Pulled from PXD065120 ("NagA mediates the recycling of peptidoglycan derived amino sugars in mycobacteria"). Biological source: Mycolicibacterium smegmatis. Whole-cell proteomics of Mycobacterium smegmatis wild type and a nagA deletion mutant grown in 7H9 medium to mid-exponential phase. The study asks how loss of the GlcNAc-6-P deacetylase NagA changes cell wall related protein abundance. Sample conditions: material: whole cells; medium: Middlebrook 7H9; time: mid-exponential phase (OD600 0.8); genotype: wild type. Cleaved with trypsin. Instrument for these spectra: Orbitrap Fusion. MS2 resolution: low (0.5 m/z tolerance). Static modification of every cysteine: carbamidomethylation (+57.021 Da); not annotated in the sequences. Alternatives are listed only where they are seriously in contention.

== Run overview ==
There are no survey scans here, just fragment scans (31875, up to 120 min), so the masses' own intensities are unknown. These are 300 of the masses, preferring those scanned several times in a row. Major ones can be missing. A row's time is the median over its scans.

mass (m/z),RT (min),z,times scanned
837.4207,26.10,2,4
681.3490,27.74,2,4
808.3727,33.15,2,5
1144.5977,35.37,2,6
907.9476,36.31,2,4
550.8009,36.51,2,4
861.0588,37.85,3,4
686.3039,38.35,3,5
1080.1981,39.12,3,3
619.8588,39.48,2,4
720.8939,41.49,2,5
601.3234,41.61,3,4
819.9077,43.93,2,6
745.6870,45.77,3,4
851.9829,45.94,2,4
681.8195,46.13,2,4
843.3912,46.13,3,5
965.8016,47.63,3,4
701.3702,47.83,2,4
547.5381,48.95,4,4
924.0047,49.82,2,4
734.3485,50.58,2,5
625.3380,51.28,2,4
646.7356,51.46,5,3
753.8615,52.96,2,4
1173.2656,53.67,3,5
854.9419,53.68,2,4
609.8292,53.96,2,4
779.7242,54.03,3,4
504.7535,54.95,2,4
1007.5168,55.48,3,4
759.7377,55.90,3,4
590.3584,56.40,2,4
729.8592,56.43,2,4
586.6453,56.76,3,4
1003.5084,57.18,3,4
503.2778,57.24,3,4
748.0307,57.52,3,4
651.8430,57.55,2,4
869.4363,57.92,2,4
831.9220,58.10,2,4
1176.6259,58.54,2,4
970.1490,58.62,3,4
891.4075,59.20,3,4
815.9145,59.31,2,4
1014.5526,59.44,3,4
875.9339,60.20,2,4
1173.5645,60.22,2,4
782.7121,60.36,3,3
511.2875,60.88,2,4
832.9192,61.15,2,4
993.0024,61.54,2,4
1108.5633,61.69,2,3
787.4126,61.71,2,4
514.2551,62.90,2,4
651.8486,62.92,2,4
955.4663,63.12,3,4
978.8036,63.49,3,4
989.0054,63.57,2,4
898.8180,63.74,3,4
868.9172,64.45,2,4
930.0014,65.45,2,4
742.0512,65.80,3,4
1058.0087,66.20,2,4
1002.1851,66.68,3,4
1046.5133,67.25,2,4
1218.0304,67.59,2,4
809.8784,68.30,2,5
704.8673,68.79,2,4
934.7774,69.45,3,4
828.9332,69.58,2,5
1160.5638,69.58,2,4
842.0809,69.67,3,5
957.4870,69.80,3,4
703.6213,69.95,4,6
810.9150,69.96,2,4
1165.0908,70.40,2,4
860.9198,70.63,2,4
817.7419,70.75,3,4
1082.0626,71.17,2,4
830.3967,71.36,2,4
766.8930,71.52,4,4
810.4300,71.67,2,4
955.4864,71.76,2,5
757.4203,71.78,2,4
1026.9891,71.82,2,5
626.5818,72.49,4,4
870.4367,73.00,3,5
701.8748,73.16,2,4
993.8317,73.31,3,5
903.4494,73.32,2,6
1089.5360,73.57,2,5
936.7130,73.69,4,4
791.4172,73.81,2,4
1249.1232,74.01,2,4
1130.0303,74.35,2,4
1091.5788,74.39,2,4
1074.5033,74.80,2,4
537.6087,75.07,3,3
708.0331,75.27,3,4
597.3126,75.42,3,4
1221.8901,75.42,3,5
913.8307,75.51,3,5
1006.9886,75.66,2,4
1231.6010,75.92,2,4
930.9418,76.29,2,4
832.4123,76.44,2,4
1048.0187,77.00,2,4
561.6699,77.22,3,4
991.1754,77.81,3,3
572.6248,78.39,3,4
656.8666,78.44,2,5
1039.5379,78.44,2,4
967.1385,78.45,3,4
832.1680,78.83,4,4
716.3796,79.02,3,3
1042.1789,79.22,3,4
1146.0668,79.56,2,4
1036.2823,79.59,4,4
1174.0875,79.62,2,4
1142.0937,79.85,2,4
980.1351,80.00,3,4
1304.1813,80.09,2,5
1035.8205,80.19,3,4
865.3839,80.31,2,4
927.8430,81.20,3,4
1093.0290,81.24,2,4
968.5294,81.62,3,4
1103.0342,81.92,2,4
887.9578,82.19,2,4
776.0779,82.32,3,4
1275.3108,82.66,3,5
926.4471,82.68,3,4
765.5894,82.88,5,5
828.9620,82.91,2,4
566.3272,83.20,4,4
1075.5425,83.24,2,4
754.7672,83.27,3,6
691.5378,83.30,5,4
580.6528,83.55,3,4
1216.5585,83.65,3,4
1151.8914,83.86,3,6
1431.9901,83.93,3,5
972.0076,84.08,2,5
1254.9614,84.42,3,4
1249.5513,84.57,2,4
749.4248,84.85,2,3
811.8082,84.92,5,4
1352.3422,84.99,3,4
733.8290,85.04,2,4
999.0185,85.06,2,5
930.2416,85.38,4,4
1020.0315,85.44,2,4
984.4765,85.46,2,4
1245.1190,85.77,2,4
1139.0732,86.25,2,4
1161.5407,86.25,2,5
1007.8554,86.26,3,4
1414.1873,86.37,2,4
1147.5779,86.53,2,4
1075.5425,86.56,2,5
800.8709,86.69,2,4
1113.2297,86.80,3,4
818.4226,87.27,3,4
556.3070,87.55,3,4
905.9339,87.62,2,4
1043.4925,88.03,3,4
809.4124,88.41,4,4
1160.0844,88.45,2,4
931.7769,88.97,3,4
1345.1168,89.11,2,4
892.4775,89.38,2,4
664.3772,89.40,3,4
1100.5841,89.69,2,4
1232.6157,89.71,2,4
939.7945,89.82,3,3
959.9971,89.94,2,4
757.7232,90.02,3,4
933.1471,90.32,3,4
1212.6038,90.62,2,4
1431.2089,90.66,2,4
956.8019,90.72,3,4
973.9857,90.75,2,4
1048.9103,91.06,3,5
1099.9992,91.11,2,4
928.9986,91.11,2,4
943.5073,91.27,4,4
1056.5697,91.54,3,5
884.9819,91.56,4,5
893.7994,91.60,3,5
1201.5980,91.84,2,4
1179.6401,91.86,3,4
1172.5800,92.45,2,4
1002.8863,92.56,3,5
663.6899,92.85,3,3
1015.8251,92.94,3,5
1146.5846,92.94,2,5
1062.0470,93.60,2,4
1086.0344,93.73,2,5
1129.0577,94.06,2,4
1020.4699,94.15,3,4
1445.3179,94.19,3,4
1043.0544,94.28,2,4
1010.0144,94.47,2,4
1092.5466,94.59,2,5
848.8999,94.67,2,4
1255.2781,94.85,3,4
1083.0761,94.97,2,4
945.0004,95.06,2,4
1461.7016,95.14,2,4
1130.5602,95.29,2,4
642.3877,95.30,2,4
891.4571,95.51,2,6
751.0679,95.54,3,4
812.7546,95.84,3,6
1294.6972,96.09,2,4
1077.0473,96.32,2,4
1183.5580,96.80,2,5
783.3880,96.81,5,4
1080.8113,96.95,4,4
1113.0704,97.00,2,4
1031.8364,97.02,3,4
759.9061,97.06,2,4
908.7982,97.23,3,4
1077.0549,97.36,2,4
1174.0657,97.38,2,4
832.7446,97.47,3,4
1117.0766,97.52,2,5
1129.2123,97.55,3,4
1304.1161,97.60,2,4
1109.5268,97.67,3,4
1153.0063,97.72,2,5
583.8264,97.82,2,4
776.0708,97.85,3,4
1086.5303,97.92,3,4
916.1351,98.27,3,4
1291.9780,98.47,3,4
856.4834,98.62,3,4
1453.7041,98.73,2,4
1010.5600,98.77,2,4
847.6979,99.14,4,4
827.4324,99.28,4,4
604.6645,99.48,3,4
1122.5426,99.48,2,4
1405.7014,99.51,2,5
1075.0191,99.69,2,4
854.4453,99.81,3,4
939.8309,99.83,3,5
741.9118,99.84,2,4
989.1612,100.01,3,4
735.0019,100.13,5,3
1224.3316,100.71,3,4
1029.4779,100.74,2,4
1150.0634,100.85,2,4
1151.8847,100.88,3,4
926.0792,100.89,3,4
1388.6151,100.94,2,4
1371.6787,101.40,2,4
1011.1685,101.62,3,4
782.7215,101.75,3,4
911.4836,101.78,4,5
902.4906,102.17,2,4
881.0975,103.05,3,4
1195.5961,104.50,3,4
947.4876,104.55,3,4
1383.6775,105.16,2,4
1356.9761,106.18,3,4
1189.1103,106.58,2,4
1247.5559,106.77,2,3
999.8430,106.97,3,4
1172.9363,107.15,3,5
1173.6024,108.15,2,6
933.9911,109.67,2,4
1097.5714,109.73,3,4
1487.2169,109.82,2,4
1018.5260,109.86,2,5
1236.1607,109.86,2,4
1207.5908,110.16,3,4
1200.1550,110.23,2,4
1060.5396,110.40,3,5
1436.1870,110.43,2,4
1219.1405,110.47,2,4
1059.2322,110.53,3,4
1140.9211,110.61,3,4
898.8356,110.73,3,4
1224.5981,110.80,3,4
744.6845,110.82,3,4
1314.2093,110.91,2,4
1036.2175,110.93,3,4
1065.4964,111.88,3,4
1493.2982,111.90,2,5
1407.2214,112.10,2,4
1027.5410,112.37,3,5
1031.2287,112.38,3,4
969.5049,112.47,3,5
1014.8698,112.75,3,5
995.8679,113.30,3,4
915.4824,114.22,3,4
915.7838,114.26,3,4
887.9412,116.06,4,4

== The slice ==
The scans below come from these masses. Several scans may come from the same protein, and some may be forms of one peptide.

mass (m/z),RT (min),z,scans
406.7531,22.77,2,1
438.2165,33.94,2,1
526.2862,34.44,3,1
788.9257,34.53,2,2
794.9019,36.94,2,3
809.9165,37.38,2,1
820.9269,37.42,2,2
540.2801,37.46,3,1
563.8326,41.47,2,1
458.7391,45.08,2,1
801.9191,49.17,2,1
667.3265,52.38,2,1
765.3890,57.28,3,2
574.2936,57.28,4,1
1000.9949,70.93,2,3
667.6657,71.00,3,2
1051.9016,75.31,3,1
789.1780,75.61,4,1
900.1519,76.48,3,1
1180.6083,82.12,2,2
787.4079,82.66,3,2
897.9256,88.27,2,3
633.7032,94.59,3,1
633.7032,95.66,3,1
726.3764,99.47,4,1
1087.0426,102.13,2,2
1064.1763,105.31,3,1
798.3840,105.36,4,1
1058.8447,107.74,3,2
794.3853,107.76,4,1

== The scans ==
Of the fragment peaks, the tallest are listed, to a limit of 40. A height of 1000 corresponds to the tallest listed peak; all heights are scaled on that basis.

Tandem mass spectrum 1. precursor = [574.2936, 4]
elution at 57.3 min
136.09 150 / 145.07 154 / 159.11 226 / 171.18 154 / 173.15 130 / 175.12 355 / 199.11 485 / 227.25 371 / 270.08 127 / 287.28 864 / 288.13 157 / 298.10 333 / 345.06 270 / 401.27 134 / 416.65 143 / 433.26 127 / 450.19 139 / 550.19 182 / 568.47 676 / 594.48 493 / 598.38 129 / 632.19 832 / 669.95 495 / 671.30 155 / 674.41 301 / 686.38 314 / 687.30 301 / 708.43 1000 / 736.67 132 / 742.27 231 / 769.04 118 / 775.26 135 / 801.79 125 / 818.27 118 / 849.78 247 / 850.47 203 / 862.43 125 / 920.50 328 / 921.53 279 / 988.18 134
Best candidate: ATDLINRYPDNGYLDLRER, 99%
Peak assignments:
175.12	y(1)
287.28	y(4)^2+
568.47	y(9)^2+
674.41	y(11)^2+
450.19	y(11)^3+
594.48	y(14)^3+
632.19	y(15)^3+
669.95	y(16)^3+
708.43	y(17)^3+
173.15	b(2)
401.27	b(4)
671.30	y(5)-NH3
270.08	b(3)-H2O
145.07	a(2)
136.09	immonium Y

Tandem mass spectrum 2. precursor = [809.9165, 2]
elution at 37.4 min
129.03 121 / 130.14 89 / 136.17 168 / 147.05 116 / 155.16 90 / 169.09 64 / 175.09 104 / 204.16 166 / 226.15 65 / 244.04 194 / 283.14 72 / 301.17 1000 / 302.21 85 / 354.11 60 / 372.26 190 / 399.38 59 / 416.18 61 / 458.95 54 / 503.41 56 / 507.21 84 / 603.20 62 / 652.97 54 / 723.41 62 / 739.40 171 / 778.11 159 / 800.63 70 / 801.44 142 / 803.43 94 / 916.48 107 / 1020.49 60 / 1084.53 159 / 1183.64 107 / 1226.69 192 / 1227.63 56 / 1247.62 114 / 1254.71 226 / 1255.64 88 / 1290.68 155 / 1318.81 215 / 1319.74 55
Best candidate: LRAEM[Oxidation]ADLPAYAPGK, 99%
Peak assignments:
147.05	y(1)
204.16	y(2)
301.17	y(3)
372.26	y(4)
803.43	b(7)
916.48	b(8)
458.95	b(8)^2+
507.21	b(9)^2+
1084.53	b(10)
1247.62	b(11)
1318.81	b(12)
129.03	y(1)-H2O
283.14	y(3)-H2O
354.11	y(4)-H2O
1290.68	a(12)
136.17	immonium Y
1319.74	b(12) M+1

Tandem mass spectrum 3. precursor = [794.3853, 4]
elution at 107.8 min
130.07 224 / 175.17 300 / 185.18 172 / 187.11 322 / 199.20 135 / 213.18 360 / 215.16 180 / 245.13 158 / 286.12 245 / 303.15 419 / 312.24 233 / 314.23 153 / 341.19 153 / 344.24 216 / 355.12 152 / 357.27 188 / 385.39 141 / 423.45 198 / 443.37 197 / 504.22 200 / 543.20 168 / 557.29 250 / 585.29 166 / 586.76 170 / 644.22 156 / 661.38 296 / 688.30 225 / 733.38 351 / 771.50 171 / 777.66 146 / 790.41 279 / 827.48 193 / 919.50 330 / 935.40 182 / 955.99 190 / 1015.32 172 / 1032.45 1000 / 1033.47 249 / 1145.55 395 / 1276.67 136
Best candidate: TLAMSAIVGGALGDEAGQQMQLLEEGWDQR, 90%
Peak assignments:
175.17	y(1)
303.15	y(2)
661.38	y(5)
790.41	y(6)
919.50	y(7)
1032.45	y(8)
1145.55	y(9)
215.16	b(2)
286.12	b(3)
504.22	b(5)
688.30	b(7)
644.22	y(5)-NH3
557.29	b(6)-H2O
187.11	a(2)
1033.47	y(8) M+1

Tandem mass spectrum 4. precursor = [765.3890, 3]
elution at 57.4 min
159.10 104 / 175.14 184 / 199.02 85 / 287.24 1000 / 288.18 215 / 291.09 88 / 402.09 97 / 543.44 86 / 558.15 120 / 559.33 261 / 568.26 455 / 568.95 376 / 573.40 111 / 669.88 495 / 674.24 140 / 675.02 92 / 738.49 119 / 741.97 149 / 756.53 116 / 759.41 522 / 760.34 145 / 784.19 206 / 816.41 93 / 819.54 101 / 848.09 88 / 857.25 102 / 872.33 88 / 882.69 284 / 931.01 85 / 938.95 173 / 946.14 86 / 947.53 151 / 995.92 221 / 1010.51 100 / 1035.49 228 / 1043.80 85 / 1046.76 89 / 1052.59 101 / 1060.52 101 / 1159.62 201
Same neutral mass as scan 1, at another charge and at about the same time. The peaks in common include scan 1's y(1), y(4)^2+, y(9)^2+, y(11)^2+ and y(16)^3+.
Best candidate: ATDLINRYPDNGYLDLRER, 90%
Peak assignments:
175.14	y(1)
573.40	y(4)
287.24	y(4)^2+
568.26	y(9)^2+
674.24	y(11)^2+
669.88	y(16)^3+
741.97	y(18)^3+
1159.62	b(10)
1060.52	b(18)^2+
559.33	y(9)-H2O^2+
738.49	b(13)-H2O^2+
947.53	b(8) or y(15)^2+
759.41	p-H2O^3+

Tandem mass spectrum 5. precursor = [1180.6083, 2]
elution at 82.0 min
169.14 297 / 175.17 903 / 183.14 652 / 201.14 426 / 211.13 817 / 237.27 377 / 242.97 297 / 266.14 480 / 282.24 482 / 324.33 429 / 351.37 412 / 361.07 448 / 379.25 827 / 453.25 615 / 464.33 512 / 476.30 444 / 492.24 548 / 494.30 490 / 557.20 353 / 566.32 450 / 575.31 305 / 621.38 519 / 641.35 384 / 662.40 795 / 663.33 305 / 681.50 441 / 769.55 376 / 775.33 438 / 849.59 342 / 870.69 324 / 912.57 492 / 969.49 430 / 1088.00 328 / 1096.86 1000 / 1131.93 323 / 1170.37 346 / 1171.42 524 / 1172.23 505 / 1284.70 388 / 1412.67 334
Best candidate: PAPLLELDVQNEEHLSTLADR, 99%
Peak assignments:
175.17	y(1)
361.07	y(3)
575.31	y(5)
662.40	y(6)
775.33	y(7)
912.57	y(8)
1284.70	y(11)
1412.67	y(12)
870.69	y(15)^2+
1096.86	y(19)^2+
169.14	b(2)
266.14	b(3)
379.25	b(4)
492.24	b(5)
621.38	b(6)
849.59	b(8)
464.33	a(5)
1171.42	p-H2O^2+
663.33	y(6) M+1

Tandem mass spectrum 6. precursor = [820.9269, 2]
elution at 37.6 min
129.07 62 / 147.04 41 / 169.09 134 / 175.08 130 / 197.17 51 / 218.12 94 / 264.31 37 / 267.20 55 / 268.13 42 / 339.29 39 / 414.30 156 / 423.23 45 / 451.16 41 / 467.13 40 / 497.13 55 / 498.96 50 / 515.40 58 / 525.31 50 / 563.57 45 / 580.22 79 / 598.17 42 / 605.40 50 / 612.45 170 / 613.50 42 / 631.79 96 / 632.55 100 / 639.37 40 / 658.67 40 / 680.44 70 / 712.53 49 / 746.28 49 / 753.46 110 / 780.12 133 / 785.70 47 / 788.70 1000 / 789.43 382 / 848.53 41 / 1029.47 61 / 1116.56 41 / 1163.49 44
Best candidate: APLGWNM[Oxidation]KDPTPVAK, 99%
Peak assignments:
147.04	y(1)
218.12	y(2)
414.30	y(4)
515.40	y(5)
612.45	y(6)
1116.56	y(10)
680.44	y(12)^2+
169.09	b(2)
339.29	b(4)
525.31	b(5)
639.37	b(6)
1029.47	b(9)
129.07	y(1)-H2O
264.31	b(3)-H2O
613.50	y(6) M+1

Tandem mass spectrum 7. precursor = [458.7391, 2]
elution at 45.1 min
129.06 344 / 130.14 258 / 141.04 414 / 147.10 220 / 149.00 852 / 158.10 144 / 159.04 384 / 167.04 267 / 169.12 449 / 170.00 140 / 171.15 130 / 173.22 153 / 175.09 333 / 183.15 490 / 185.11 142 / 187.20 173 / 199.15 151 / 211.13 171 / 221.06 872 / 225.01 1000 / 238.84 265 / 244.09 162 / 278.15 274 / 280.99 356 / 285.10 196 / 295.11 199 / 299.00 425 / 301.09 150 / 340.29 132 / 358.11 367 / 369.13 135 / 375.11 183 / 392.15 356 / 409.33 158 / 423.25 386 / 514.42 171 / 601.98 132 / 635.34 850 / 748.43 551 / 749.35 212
Relative to scan 6, this peptide measures about 724.38 Da lighter. Shared peaks include that scan's b(2) and y(1). Shifted by that mass: that scan's y(10) to 392.15 (y(3) here).
Best candidate: APLGWNMK, 99%
Peak assignments:
147.10	y(1)
278.15	y(2)
392.15	y(3)
635.34	y(5)
748.43	y(6)
423.25	y(7)^2+
169.12	b(2)
129.06	y(1)-H2O
141.04	a(2)
375.11	y(3)-NH3 or y(6)^2+
159.04	immonium W
749.35	y(6) M+1

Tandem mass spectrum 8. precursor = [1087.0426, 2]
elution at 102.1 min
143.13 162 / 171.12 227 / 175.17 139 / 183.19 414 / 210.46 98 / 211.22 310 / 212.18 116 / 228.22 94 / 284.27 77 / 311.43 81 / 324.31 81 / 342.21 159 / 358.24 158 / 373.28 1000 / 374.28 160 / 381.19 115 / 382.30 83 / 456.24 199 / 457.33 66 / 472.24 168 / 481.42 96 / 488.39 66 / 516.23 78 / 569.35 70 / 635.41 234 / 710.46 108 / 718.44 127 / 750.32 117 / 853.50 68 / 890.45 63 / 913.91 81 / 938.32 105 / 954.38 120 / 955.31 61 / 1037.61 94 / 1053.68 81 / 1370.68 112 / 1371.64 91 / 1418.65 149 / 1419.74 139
Best candidate: AVLPIM[Oxidation]NPGGGIVGMDFDPTR, 90% or AVLPIMNPGGGIVGM[Oxidation]DFDPTR, 5%
Same sequence; the site is what is uncertain.
Peak assignments under the best match:
175.17	y(1)
373.28	y(3)
488.39	y(4)
635.41	y(5)
750.32	y(6)
938.32	y(8)
1037.61	y(9)
1418.65	y(14)
171.12	b(2)
284.27	b(3)
381.19	b(4)
143.13	a(2)
374.28	y(3) M+1
1419.74	y(14) M+1

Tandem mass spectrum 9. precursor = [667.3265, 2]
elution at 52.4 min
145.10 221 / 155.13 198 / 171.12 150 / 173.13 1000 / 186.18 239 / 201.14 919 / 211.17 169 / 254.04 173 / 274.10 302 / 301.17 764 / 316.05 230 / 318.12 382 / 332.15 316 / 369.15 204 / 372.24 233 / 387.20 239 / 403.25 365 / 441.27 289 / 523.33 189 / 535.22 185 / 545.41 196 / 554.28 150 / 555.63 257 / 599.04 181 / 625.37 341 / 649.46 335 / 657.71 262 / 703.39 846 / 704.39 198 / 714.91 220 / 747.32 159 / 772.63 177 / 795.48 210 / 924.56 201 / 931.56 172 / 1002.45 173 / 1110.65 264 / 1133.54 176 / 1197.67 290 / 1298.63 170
Best candidate: AEMADLPAYAPGK, 99%
Peak assignments:
301.17	y(3)
372.24	y(4)
535.22	y(5)
703.39	y(7)
931.56	y(9)
1002.45	y(10)
1133.54	y(11)
201.14	b(2)
332.15	b(3)
403.25	b(4)
186.18	y(2)-H2O
173.13	a(2)
704.39	y(7) M+1

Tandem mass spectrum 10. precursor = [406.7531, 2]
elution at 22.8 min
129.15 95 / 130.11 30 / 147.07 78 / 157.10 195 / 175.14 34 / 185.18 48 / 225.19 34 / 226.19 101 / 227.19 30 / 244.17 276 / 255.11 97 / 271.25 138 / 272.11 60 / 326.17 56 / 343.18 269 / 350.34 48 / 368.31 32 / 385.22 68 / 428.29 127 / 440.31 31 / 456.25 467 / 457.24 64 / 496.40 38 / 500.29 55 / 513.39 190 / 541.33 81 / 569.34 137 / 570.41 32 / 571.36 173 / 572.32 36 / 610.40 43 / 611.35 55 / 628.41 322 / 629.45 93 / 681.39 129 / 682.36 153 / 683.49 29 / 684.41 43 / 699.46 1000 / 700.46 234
Best candidate: IADRLPK, 99%
Peak assignments:
147.07	y(1)
244.17	y(2)
513.39	y(4)
628.41	y(5)
699.46	y(6)
350.34	y(6)^2+
185.18	b(2)
456.25	b(4)
569.34	b(5)
129.15	y(1)-H2O
226.19	y(2)-H2O
496.40	y(4)-NH3
610.40	y(5)-H2O
611.35	y(5)-NH3
681.39	y(6)-H2O
682.36	y(6)-NH3
157.10	a(2)
428.29	a(4)
541.33	a(5)
457.24	b(4) M+1
570.41	b(5) M+1
629.45	y(5) M+1
683.49	y(6)-NH3 M+1
700.46	y(6) M+1

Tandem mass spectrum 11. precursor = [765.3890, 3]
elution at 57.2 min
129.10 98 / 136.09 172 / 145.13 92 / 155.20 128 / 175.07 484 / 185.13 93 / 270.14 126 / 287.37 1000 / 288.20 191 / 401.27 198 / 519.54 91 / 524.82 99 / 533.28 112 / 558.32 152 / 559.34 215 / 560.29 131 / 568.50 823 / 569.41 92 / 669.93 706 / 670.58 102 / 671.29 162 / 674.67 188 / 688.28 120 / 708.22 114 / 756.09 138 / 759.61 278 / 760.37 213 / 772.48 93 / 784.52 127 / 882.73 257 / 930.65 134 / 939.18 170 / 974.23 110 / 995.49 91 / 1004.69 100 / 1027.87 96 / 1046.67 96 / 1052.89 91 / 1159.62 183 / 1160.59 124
The same precursor as scan 4 and at about the same time. The peaks in common include that scan's b(10), y(1), y(4)^2+, y(9)^2+, y(11)^2+ and y(16)^3+.
Best candidate: ATDLINRYPDNGYLDLRER, 90%
Peak assignments:
175.07	y(1)
287.37	y(4)^2+
688.28	y(5)
568.50	y(9)^2+
674.67	y(11)^2+
756.09	y(12)^2+
669.93	y(16)^3+
708.22	y(17)^3+
401.27	b(4)
784.52	b(7)
1159.62	b(10)
559.34	y(9)-H2O^2+
155.20	b(2)-H2O
270.14	b(3)-H2O
145.13	a(2)
759.61	p-H2O^3+
136.09	immonium Y
1160.59	b(10) M+1

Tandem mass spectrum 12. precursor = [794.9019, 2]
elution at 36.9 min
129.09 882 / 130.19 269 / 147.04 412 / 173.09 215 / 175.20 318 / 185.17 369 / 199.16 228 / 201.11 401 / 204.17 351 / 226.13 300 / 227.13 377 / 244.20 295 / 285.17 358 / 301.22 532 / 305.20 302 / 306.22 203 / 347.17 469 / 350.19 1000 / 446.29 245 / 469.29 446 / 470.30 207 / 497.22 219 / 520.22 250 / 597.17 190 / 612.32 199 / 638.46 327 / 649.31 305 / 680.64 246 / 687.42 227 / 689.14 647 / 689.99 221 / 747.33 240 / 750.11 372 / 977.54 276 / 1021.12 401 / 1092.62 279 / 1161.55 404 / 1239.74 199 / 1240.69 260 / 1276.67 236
Best candidate: EALPELAGSHDPAPGK, 90%
Peak assignments:
147.04	y(1)
204.17	y(2)
301.22	y(3)
469.29	y(5)
638.46	y(13)^2+
201.11	b(2)
129.09	y(1)-H2O
1161.55	y(12)-NH3
173.09	a(2)
977.54	a(10)
1092.62	a(11)

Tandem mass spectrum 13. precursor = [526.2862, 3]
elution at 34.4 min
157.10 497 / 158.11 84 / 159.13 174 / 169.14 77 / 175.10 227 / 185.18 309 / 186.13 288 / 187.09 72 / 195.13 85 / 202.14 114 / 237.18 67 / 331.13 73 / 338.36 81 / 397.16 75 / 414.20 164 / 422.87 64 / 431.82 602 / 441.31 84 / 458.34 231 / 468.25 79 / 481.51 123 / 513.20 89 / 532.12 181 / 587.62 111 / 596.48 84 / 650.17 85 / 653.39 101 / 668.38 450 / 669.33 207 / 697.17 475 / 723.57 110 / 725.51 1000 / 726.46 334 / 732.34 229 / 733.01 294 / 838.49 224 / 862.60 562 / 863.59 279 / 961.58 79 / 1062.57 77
Best candidate: IASNETVHGPLPSVR, 99%
Peak assignments:
175.10	y(1)
458.34	y(4)
668.38	y(6)
725.51	y(7)
862.60	y(8)
431.82	y(8)^2+
961.58	y(9)
481.51	y(9)^2+
1062.57	y(10)
532.12	y(10)^2+
596.48	y(11)^2+
653.39	y(12)^2+
697.17	y(13)^2+
732.34	y(14)^2+
185.18	b(2)
441.31	y(4)-NH3
422.87	y(8)-H2O^2+
723.57	y(14)-H2O^2+
157.10	a(2) or y(1)-H2O
669.33	y(6) M+1
726.46	y(7) M+1
863.59	y(8) M+1

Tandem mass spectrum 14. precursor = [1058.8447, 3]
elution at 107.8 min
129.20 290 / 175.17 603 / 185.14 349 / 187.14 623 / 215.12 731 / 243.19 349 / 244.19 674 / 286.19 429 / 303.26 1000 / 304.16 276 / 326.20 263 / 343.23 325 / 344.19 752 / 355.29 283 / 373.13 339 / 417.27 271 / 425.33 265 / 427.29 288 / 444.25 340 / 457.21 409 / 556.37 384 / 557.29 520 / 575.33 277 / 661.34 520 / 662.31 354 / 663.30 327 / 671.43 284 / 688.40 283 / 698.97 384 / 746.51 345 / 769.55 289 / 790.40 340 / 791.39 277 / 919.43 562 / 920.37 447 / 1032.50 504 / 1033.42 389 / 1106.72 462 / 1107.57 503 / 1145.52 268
Same neutral mass as scan 3, at another charge and at about the same time. Recurring here: that scan's b(7), y(1), y(2), y(5), y(6), y(7), y(8) and y(9).
Best candidate: TLAMSAIVGGALGDEAGQQMQLLEEGWDQR, 90%
Peak assignments:
175.17	y(1)
303.26	y(2)
661.34	y(5)
790.40	y(6)
919.43	y(7)
1032.50	y(8)
1145.52	y(9)
215.12	b(2)
286.19	b(3)
417.27	b(4)
575.33	b(6)
688.40	b(7)
557.29	b(6)-H2O
671.43	b(7)-NH3
769.55	b(8)-H2O
187.14	a(2)
1033.42	y(8) M+1

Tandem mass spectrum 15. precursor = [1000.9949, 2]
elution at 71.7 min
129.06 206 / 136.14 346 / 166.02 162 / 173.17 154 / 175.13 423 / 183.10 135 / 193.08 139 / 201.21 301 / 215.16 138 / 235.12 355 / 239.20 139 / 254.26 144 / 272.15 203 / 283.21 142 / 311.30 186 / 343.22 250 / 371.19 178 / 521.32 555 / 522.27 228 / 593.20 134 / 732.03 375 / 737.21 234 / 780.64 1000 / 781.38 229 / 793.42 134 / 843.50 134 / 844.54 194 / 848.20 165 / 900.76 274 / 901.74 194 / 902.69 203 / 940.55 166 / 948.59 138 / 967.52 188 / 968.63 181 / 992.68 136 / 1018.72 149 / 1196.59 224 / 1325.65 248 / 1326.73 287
Best candidate: VTIGAPHENDAFLDFAQR, 99%
Peak assignments:
175.13	y(1)
521.32	y(4)
967.52	y(8)
1196.59	y(10)
1325.65	y(11)
732.03	y(12)^2+
780.64	y(13)^2+
844.54	y(15)^2+
201.21	b(2)
371.19	b(4)
183.10	b(2)-H2O
173.17	a(2)
343.22	a(4)
522.27	y(4) M+1

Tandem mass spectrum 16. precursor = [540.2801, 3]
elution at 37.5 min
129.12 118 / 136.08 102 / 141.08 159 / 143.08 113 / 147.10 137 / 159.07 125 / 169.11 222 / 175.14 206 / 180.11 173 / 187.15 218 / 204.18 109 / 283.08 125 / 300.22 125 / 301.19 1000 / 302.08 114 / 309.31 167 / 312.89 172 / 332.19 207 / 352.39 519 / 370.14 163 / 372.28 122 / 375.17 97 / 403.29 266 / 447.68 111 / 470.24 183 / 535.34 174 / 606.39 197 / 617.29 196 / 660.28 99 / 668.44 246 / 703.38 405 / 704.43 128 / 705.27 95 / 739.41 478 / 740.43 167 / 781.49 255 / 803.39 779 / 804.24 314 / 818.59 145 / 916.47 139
The same neutral mass as scan 2, at another charge and at about the same time. Shared peaks include that scan's b(7), b(8), y(1), y(2), y(3) and y(4).
Best candidate: LRAEM[Oxidation]ADLPAYAPGK, 99%
Peak assignments:
147.10	y(1)
204.18	y(2)
301.19	y(3)
372.28	y(4)
535.34	y(5)
606.39	y(6)
703.38	y(7)
352.39	y(7)^2+
470.24	b(4)
617.29	b(5)
309.31	b(5)^2+
803.39	b(7)
916.47	b(8)
129.12	y(1)-H2O
660.28	b(12)^2+ or a(6)
136.08	immonium Y
704.43	y(7) M+1
804.24	b(7) M+1

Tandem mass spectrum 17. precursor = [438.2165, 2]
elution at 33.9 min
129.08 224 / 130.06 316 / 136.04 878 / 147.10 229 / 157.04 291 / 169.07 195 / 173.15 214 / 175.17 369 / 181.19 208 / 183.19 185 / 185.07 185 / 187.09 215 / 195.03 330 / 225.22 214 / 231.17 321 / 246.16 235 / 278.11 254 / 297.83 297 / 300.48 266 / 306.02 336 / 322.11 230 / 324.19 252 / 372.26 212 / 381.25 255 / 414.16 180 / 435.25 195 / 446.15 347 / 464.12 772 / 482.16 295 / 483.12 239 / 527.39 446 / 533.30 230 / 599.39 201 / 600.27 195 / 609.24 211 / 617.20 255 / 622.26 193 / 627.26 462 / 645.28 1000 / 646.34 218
Best candidate: EGHGTYLV, 99%
Peak assignments:
231.17	y(2)
187.09	b(2)
324.19	b(3)
381.25	b(4)
482.16	b(5)
645.28	b(6)
169.07	b(2)-H2O
627.26	b(6)-H2O
136.04	immonium Y
646.34	b(6) M+1

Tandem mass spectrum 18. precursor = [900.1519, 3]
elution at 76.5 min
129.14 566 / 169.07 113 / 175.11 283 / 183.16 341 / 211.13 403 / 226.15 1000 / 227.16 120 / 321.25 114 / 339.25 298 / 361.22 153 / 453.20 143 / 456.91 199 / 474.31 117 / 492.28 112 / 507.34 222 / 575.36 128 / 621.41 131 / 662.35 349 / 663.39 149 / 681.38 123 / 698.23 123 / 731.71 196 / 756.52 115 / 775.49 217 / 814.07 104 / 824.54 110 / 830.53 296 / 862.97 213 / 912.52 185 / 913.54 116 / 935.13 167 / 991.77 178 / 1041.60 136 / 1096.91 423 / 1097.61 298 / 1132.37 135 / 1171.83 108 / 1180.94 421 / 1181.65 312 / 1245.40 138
Compared with scan 5, the neutral mass is about 338.23 Da heavier. Recurring here: that scan's y(1), y(3), y(5), y(6), y(7), y(8) and y(19)^2+. Shifted by that mass: that scan's b(2) to 507.34 (b(5) here), b(5) to 830.53 (b(8) here).
Best candidate: LPKPAPLLELDVQNEEHLSTLADR, 99%
Peak assignments:
175.11	y(1)
361.22	y(3)
474.31	y(4)
575.36	y(5)
662.35	y(6)
775.49	y(7)
912.52	y(8)
456.91	y(8)^2+
1041.60	y(9)
756.52	y(13)^2+
814.07	y(14)^2+
935.13	y(16)^2+
991.77	y(17)^2+
1096.91	y(19)^2+
731.71	y(19)^3+
1132.37	y(20)^2+
1180.94	y(21)^2+
211.13	b(2)
339.25	b(3)
507.34	b(5)
830.53	b(8)
1171.83	y(21)-H2O^2+
321.25	b(3)-H2O
183.16	a(2)
663.39	y(6) M+1
913.54	y(8) M+1

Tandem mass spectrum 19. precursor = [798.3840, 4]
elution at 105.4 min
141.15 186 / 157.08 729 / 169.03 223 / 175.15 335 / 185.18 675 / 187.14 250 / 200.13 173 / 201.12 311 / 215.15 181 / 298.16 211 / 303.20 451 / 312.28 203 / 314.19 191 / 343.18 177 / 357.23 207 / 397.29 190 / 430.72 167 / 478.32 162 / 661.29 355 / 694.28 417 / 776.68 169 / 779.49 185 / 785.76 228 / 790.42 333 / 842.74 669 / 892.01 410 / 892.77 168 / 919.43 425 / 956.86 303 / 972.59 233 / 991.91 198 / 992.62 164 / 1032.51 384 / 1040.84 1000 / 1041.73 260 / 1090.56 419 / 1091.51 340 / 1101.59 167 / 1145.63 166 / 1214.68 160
Best candidate: TLAM[Oxidation]SAIVGGALGDEAGQQMQLLEEGWDQR, 45% or TLAMSAIVGGALGDEAGQQM[Oxidation]QLLEEGWDQR, 45%
Same sequence; the site is what is uncertain.
Peak assignments under the best match:
175.15	y(1)
303.20	y(2)
661.29	y(5)
790.42	y(6)
919.43	y(7)
1032.51	y(8)
1145.63	y(9)
215.15	b(2)
430.72	b(9)^2+
1101.59	b(12)
157.08	y(1)-H2O
187.14	a(2)

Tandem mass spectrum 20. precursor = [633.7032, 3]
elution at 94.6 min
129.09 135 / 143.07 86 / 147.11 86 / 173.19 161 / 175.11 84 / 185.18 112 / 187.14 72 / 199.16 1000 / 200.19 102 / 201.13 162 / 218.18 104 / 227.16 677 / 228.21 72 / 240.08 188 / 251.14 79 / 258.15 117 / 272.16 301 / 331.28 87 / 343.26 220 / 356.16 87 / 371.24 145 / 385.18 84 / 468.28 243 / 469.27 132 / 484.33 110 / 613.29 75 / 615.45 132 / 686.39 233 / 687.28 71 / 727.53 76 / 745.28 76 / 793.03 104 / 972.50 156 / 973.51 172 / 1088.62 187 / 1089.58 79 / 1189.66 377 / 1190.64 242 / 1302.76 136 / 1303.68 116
Best candidate: ILVTGIITDSSIAFHIAK, 99%
Peak assignments:
147.11	y(1)
218.18	y(2)
331.28	y(3)
468.28	y(4)
615.45	y(5)
686.39	y(6)
973.51	y(9)
1088.62	y(10)
1189.66	y(11)
1302.76	y(12)
227.16	b(2)
484.33	b(5)
129.09	y(1)-H2O
201.13	y(2)-NH3
199.16	a(2)
687.28	y(6) M+1
1089.58	y(10) M+1
1190.64	y(11) M+1
1303.68	y(12) M+1

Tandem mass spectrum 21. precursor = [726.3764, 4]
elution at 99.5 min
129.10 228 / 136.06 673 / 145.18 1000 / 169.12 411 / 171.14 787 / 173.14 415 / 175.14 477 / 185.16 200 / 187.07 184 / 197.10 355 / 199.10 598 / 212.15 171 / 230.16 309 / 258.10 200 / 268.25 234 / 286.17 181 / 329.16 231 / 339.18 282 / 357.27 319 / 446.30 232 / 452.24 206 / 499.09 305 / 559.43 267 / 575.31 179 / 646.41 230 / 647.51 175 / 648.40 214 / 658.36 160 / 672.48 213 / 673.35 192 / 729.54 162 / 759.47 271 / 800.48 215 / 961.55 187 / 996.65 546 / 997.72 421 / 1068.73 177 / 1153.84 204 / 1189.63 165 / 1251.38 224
Best candidate: TAGATPVAVALRDHTHDLDAMLAAITDR, 90%
Peak assignments:
175.14	y(1)
575.31	y(5)
646.41	y(6)
759.47	y(7)
961.55	y(9)
1189.63	y(11)
1251.38	y(23)^2+
173.14	b(2)
230.16	b(3)
648.40	b(19)^3+
212.15	b(3)-H2O
145.18	a(2)

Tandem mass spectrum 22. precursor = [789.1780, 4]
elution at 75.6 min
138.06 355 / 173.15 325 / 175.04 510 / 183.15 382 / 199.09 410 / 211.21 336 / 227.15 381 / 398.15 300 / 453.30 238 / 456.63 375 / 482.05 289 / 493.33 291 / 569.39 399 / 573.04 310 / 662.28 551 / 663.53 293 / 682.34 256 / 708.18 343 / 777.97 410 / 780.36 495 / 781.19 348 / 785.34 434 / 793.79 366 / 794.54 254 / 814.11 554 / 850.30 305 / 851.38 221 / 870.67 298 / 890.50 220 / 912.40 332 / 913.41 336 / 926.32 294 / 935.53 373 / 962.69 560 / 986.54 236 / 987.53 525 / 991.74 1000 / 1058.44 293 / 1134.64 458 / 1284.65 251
Relative to scan 18, this peptide measures about 455.25 Da heavier. The peaks in common include scan 18's y(1), y(6), y(8), y(14)^2+ and y(17)^2+. Moved by the same mass: scan 18's b(5) to 962.69 (b(9) here).
Best candidate: IADRLPKPAPLLELDVQNEEHLSTLADR, 90%
Peak assignments:
175.04	y(1)
662.28	y(6)
912.40	y(8)
1284.65	y(11)
814.11	y(14)^2+
870.67	y(15)^2+
991.74	y(17)^2+
569.39	b(5)
398.15	b(7)^2+
962.69	b(9)
482.05	b(9)^2+
708.18	b(13)^2+
793.79	b(21)^3+

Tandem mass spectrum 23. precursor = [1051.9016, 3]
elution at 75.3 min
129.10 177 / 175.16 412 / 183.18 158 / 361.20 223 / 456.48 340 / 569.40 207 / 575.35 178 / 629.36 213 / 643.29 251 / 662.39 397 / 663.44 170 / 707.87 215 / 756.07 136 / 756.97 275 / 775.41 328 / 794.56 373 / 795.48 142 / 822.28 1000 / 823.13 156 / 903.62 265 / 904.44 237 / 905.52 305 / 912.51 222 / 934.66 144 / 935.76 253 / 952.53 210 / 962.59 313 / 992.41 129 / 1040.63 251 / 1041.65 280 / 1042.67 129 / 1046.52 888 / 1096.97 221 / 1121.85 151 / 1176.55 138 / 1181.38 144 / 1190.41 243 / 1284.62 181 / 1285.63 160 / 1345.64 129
Same neutral mass as scan 22, in a different charge state and at about the same time. Shared peaks include that scan's b(5), b(9), b(13)^2+, y(1), y(6), y(8) and y(11).
Best candidate: IADRLPKPAPLLELDVQNEEHLSTLADR, 99%
Peak assignments:
175.16	y(1)
361.20	y(3)
575.35	y(5)
662.39	y(6)
775.41	y(7)
912.51	y(8)
1284.62	y(11)
1096.97	y(19)^2+
952.53	y(25)^3+
569.40	b(5)
794.56	b(7)
962.59	b(9)
707.87	b(13)^2+
822.28	b(15)^2+
935.76	b(17)^2+
992.41	b(18)^2+
1121.85	b(20)^2+
1190.41	b(21)^2+
934.66	a(9)
643.29	b(12)^2+ or y(11)^2+
1041.65	y(9) or b(10)-H2O
663.44	y(6) M+1
795.48	b(7) M+1
1285.63	y(11) M+1

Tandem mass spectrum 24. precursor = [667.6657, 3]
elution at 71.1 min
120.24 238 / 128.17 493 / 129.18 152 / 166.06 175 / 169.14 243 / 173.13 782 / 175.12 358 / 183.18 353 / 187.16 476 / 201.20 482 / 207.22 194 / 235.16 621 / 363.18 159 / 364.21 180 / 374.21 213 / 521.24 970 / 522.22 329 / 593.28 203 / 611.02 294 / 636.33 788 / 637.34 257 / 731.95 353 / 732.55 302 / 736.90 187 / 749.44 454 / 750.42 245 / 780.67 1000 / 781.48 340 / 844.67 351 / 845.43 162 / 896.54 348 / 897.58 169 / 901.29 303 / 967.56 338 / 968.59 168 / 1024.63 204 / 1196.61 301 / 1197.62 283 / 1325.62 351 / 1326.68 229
Same neutral mass as scan 15, at another charge. The peaks in common include that scan's y(1), y(4), y(8), y(10), y(11), y(12)^2+, y(13)^2+ and y(15)^2+.
Best candidate: VTIGAPHENDAFLDFAQR, 99%
Peak assignments:
175.12	y(1)
374.21	y(3)
521.24	y(4)
636.33	y(5)
749.44	y(6)
896.54	y(7)
967.56	y(8)
1196.61	y(10)
1325.62	y(11)
731.95	y(12)^2+
780.67	y(13)^2+
844.67	y(15)^2+
901.29	y(16)^2+
201.20	b(2)
183.18	b(2)-H2O
173.13	a(2)
120.24	immonium F
522.22	y(4) M+1
637.34	y(5) M+1
750.42	y(6) M+1
897.58	y(7) M+1
968.59	y(8) M+1
1197.62	y(10) M+1
1326.68	y(11) M+1

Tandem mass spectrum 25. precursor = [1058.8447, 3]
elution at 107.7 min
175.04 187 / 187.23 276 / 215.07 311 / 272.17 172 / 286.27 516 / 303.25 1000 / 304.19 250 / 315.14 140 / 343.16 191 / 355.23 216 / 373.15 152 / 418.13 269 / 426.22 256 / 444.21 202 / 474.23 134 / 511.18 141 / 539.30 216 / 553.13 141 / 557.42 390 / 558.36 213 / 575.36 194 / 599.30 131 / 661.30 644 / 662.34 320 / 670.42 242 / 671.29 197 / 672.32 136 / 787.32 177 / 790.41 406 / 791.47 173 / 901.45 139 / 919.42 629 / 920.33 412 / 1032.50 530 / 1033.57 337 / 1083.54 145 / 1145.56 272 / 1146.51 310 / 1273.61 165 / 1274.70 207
The same precursor as scan 14 and at about the same time. Recurring here: that scan's b(6), y(1), y(2), y(5), y(6), y(7), y(8) and y(9).
Best candidate: TLAMSAIVGGALGDEAGQQMQLLEEGWDQR, 90%
Peak assignments:
175.04	y(1)
303.25	y(2)
418.13	y(3)
661.30	y(5)
790.41	y(6)
919.42	y(7)
1032.50	y(8)
1145.56	y(9)
1273.61	y(10)
215.07	b(2)
286.27	b(3)
575.36	b(6)
787.32	b(8)
670.42	b(7)-H2O
187.23	a(2)
901.45	b(10) or y(7)-H2O
662.34	y(5) M+1
791.47	y(6) M+1
920.33	y(7) M+1
1033.57	y(8) M+1

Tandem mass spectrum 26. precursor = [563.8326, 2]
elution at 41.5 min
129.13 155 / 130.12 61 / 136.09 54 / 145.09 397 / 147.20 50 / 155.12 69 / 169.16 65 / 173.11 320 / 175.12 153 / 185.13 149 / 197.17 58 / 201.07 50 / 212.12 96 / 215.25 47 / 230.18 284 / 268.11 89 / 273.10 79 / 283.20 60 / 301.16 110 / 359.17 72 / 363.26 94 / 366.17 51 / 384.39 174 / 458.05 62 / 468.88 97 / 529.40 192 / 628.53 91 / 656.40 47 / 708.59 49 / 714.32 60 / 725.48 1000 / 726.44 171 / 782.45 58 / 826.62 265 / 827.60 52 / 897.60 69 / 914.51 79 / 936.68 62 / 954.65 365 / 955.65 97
Against scan 21, the neutral mass is about 1775.83 Da lighter. Shared peaks include that scan's b(2), b(3) and y(1). Shifted by that mass, divided by the ion's charge: scan 21's y(23)^2+ to 363.26 (y(7)^2+ here).
Best candidate: TAGATPVAVALR, 99%
Peak assignments:
175.12	y(1)
359.17	y(3)
529.40	y(5)
628.53	y(6)
725.48	y(7)
363.26	y(7)^2+
826.62	y(8)
897.60	y(9)
954.65	y(10)
173.11	b(2)
230.18	b(3)
301.16	b(4)
708.59	y(7)-NH3
936.68	y(10)-H2O
468.88	y(10)-H2O^2+
155.12	b(2)-H2O
212.12	b(3)-H2O
283.20	b(4)-H2O
145.09	a(2)
726.44	y(7) M+1
827.60	y(8) M+1
955.65	y(10) M+1

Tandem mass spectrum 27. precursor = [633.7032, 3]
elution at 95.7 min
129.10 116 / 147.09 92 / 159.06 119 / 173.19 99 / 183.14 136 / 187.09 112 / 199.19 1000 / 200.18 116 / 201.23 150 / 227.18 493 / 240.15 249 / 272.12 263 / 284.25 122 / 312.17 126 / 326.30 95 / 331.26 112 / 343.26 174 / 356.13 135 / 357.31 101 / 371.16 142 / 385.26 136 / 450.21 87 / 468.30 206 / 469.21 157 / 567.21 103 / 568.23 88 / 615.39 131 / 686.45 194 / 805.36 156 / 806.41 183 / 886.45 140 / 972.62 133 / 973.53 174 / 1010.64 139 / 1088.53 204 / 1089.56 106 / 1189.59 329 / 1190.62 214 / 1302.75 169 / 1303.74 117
The same precursor as scan 20. The peaks in common include scan 20's y(3), y(4), y(5), y(6), y(9), y(10), y(11) and y(12).
Best candidate: ILVTGIITDSSIAFHIAK, 99%
Peak assignments:
147.09	y(1)
331.26	y(3)
468.30	y(4)
615.39	y(5)
686.45	y(6)
886.45	y(8)
973.53	y(9)
1088.53	y(10)
1189.59	y(11)
1302.75	y(12)
227.18	b(2)
326.30	b(3)
129.10	y(1)-H2O
201.23	y(2)-NH3
450.21	y(4)-H2O
199.19	a(2)
1089.56	y(10) M+1
1190.62	y(11) M+1
1303.74	y(12) M+1

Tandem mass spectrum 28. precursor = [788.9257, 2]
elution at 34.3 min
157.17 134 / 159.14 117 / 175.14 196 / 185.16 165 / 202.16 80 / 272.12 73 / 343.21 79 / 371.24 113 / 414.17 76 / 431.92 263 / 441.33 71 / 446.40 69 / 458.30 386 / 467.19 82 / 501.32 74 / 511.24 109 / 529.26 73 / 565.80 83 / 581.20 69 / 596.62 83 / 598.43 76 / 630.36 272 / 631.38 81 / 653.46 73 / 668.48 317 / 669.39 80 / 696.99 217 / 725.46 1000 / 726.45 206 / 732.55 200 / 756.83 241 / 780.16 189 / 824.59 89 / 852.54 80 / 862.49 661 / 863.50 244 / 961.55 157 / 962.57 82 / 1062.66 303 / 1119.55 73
Same neutral mass as scan 13, in a different charge state and at about the same time. Shared peaks include scan 13's y(8), y(8)^2+, y(9), y(10), y(11)^2+, y(12)^2+, y(13)^2+ and y(14)^2+.
Best candidate: IASNETVHGPLPSVR, 99%
Peak assignments:
175.14	y(1)
458.30	y(4)
668.48	y(6)
725.46	y(7)
862.49	y(8)
431.92	y(8)^2+
961.55	y(9)
1062.66	y(10)
596.62	y(11)^2+
653.46	y(12)^2+
696.99	y(13)^2+
732.55	y(14)^2+
185.16	b(2)
272.12	b(3)
852.54	b(8)
1119.55	b(11)
343.21	y(3)-H2O
441.33	y(4)-NH3
598.43	b(6)-H2O
446.40	b(9)-H2O^2+
157.17	a(2) or y(1)-H2O
780.16	p-H2O^2+
669.39	y(6) M+1
726.45	y(7) M+1
863.50	y(8) M+1
962.57	y(9) M+1

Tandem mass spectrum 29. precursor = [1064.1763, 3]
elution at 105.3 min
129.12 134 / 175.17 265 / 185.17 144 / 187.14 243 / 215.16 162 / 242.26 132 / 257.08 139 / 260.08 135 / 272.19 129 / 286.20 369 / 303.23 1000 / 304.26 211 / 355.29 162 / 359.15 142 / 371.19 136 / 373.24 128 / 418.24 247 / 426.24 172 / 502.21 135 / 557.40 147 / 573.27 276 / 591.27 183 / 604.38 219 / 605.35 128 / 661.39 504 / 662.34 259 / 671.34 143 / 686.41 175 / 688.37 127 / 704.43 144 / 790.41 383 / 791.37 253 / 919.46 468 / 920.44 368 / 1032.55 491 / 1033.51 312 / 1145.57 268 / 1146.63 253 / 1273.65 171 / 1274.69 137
Compared with scan 14, the neutral mass is about 15.99 Da heavier. Shared peaks include scan 14's b(3), y(1), y(2), y(5), y(6), y(7), y(8) and y(9). Shifted by that mass: that scan's b(6) to 591.27, b(7) to 704.43.
Best candidate: TLAM[Oxidation]SAIVGGALGDEAGQQMQLLEEGWDQR, 70% or TLAMSAIVGGALGDEAGQQM[Oxidation]QLLEEGWDQR, 20%
Same sequence; the site is what is uncertain.
Peak assignments under the best match:
175.17	y(1)
303.23	y(2)
418.24	y(3)
604.38	y(4)
661.39	y(5)
790.41	y(6)
919.46	y(7)
1032.55	y(8)
1145.57	y(9)
215.16	b(2)
286.20	b(3)
591.27	b(6)
704.43	b(7)
502.21	b(5)-H2O
686.41	b(7)-H2O
187.14	a(2)
573.27	b(6)-H2O or y(9)^2+
1273.65	y(10) or b(14)
662.34	y(5) M+1
791.37	y(6) M+1
1033.51	y(8) M+1

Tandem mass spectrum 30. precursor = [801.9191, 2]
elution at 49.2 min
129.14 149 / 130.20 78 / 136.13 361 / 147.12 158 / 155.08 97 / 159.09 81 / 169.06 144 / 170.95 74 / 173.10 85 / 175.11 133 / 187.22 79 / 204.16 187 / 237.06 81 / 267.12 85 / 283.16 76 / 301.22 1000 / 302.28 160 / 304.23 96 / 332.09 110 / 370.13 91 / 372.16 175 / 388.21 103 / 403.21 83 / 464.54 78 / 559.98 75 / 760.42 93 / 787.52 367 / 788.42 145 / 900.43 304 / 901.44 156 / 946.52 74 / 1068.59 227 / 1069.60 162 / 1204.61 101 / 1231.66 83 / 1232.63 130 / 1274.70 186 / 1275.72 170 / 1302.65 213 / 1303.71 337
Relative to scan 2, this peptide measures about 15.99 Da lighter. Shared peaks include that scan's y(1), y(2), y(3) and y(4). Moved by the same mass: scan 2's b(7) to 787.52, b(8) to 900.43, b(10) to 1068.59, b(11) to 1231.66, b(12) to 1302.65.
Best candidate: LRAEMADLPAYAPGK, 99%
Peak assignments:
147.12	y(1)
204.16	y(2)
301.22	y(3)
372.16	y(4)
787.52	b(7)
900.43	b(8)
1068.59	b(10)
1231.66	b(11)
1302.65	b(12)
129.14	y(1)-H2O
187.22	y(2)-NH3
283.16	y(3)-H2O
1274.70	a(12)
136.13	immonium Y
788.42	b(7) M+1
901.44	b(8) M+1
1069.60	b(10) M+1

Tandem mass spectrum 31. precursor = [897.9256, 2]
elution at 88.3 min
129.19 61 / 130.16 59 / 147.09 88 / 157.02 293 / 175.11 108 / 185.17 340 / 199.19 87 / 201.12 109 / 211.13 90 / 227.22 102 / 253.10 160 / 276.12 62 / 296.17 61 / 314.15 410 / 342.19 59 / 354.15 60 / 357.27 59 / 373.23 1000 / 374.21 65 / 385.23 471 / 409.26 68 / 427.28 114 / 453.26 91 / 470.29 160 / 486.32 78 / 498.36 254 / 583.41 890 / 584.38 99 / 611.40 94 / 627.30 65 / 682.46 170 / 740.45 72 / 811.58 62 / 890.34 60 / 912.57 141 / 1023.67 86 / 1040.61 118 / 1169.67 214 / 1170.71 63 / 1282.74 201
Best candidate: DHTHDLDAMLAAITDR, 90%
Peak assignments:
175.11	y(1)
890.34	y(8)
253.10	b(2)
354.15	b(3)
453.26	b(8)^2+
157.02	y(1)-H2O
373.23	y(3)-H2O
486.32	y(4)-H2O

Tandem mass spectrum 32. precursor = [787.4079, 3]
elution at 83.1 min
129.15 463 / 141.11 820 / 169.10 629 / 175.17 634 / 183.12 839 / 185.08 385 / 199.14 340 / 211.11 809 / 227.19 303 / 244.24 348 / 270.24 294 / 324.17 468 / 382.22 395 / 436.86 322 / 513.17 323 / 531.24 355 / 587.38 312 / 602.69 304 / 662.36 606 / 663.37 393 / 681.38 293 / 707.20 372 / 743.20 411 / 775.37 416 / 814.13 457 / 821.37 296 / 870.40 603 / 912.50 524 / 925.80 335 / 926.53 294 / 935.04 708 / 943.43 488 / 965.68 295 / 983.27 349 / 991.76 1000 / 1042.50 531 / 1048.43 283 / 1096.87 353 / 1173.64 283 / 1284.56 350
The same neutral mass as scan 5, at another charge. Recurring here: scan 5's b(2), y(1), y(6), y(7), y(8), y(11), y(15)^2+ and y(19)^2+.
Best candidate: PAPLLELDVQNEEHLSTLADR, 99%
Peak assignments:
175.17	y(1)
662.36	y(6)
775.37	y(7)
912.50	y(8)
1284.56	y(11)
707.20	y(12)^2+
814.13	y(14)^2+
870.40	y(15)^2+
935.04	y(16)^2+
991.76	y(17)^2+
1048.43	y(18)^2+
1096.87	y(19)^2+
169.10	b(2)
1173.64	b(11)-NH3
141.11	a(2)
821.37	a(8)

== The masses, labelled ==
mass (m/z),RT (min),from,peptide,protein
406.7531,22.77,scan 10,IADRLPK,inhA
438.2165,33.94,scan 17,EGHGTYLV,SnoaL-like domain-containing protein (I7F8I7)
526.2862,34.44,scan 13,IASNETVHGPLPSVR,pat
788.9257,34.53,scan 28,IASNETVHGPLPSVR,pat
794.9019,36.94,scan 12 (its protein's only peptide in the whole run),EALPELAGSHDPAPGK,Winged helix DNA-binding domain-containing protein (A0QYW0) (rests on one peptide)
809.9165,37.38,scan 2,LRAEM[Oxidation]ADLPAYAPGK,pat
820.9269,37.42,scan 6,APLGWNM[Oxidation]KDPTPVAK,inhA
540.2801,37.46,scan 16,LRAEM[Oxidation]ADLPAYAPGK,pat
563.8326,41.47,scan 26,TAGATPVAVALR,pat
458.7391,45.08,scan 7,APLGWNMK,inhA
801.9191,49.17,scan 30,LRAEMADLPAYAPGK,pat
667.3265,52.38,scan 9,AEMADLPAYAPGK,pat
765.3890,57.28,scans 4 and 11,ATDLINRYPDNGYLDLRER,pat
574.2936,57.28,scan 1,ATDLINRYPDNGYLDLRER,pat
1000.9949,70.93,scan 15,VTIGAPHENDAFLDFAQR,pat
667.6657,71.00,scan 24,VTIGAPHENDAFLDFAQR,pat
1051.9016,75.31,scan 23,IADRLPKPAPLLELDVQNEEHLSTLADR,inhA
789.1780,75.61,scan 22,IADRLPKPAPLLELDVQNEEHLSTLADR,inhA
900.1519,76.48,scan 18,LPKPAPLLELDVQNEEHLSTLADR,inhA
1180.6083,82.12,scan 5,PAPLLELDVQNEEHLSTLADR,inhA
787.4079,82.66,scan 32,PAPLLELDVQNEEHLSTLADR,inhA
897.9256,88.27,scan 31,DHTHDLDAMLAAITDR,pat
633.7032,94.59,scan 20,ILVTGIITDSSIAFHIAK,inhA
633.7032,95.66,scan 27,ILVTGIITDSSIAFHIAK,inhA
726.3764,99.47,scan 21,TAGATPVAVALRDHTHDLDAMLAAITDR,pat
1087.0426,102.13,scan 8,AVLPIM[Oxidation]NPGGGIVGMDFDPTR (site uncertain),inhA
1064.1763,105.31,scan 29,TLAM[Oxidation]SAIVGGALGDEAGQQMQLLEEGWDQR (site uncertain),inhA
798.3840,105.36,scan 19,TLAM[Oxidation]SAIVGGALGDEAGQQMQLLEEGWDQR (site uncertain),inhA
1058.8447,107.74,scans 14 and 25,TLAMSAIVGGALGDEAGQQMQLLEEGWDQR,inhA
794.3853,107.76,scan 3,TLAMSAIVGGALGDEAGQQMQLLEEGWDQR,inhA

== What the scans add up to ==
- Scans 1, 2, 4, 9, 11, 13, 15, 16, 21, 24, 26, 28, 30 and 31: 8 peptides of Aromatic amino acid aminotransferase (pat, A0R5X8). These scans cover residues 5-19, 27-41, 47-65, 117-144 and 329-346 of its 361 residues.
- Scans 3, 5, 6, 7, 8, 10, 14, 18, 19, 20, 22, 23, 25, 27, 29 and 32: 9 peptides of Enoyl-[acyl-carrier-protein] reductase [NADH] (inhA, P42829). These scans cover residues 10-27, 50-77, 133-153 and 196-240 of its 269 residues.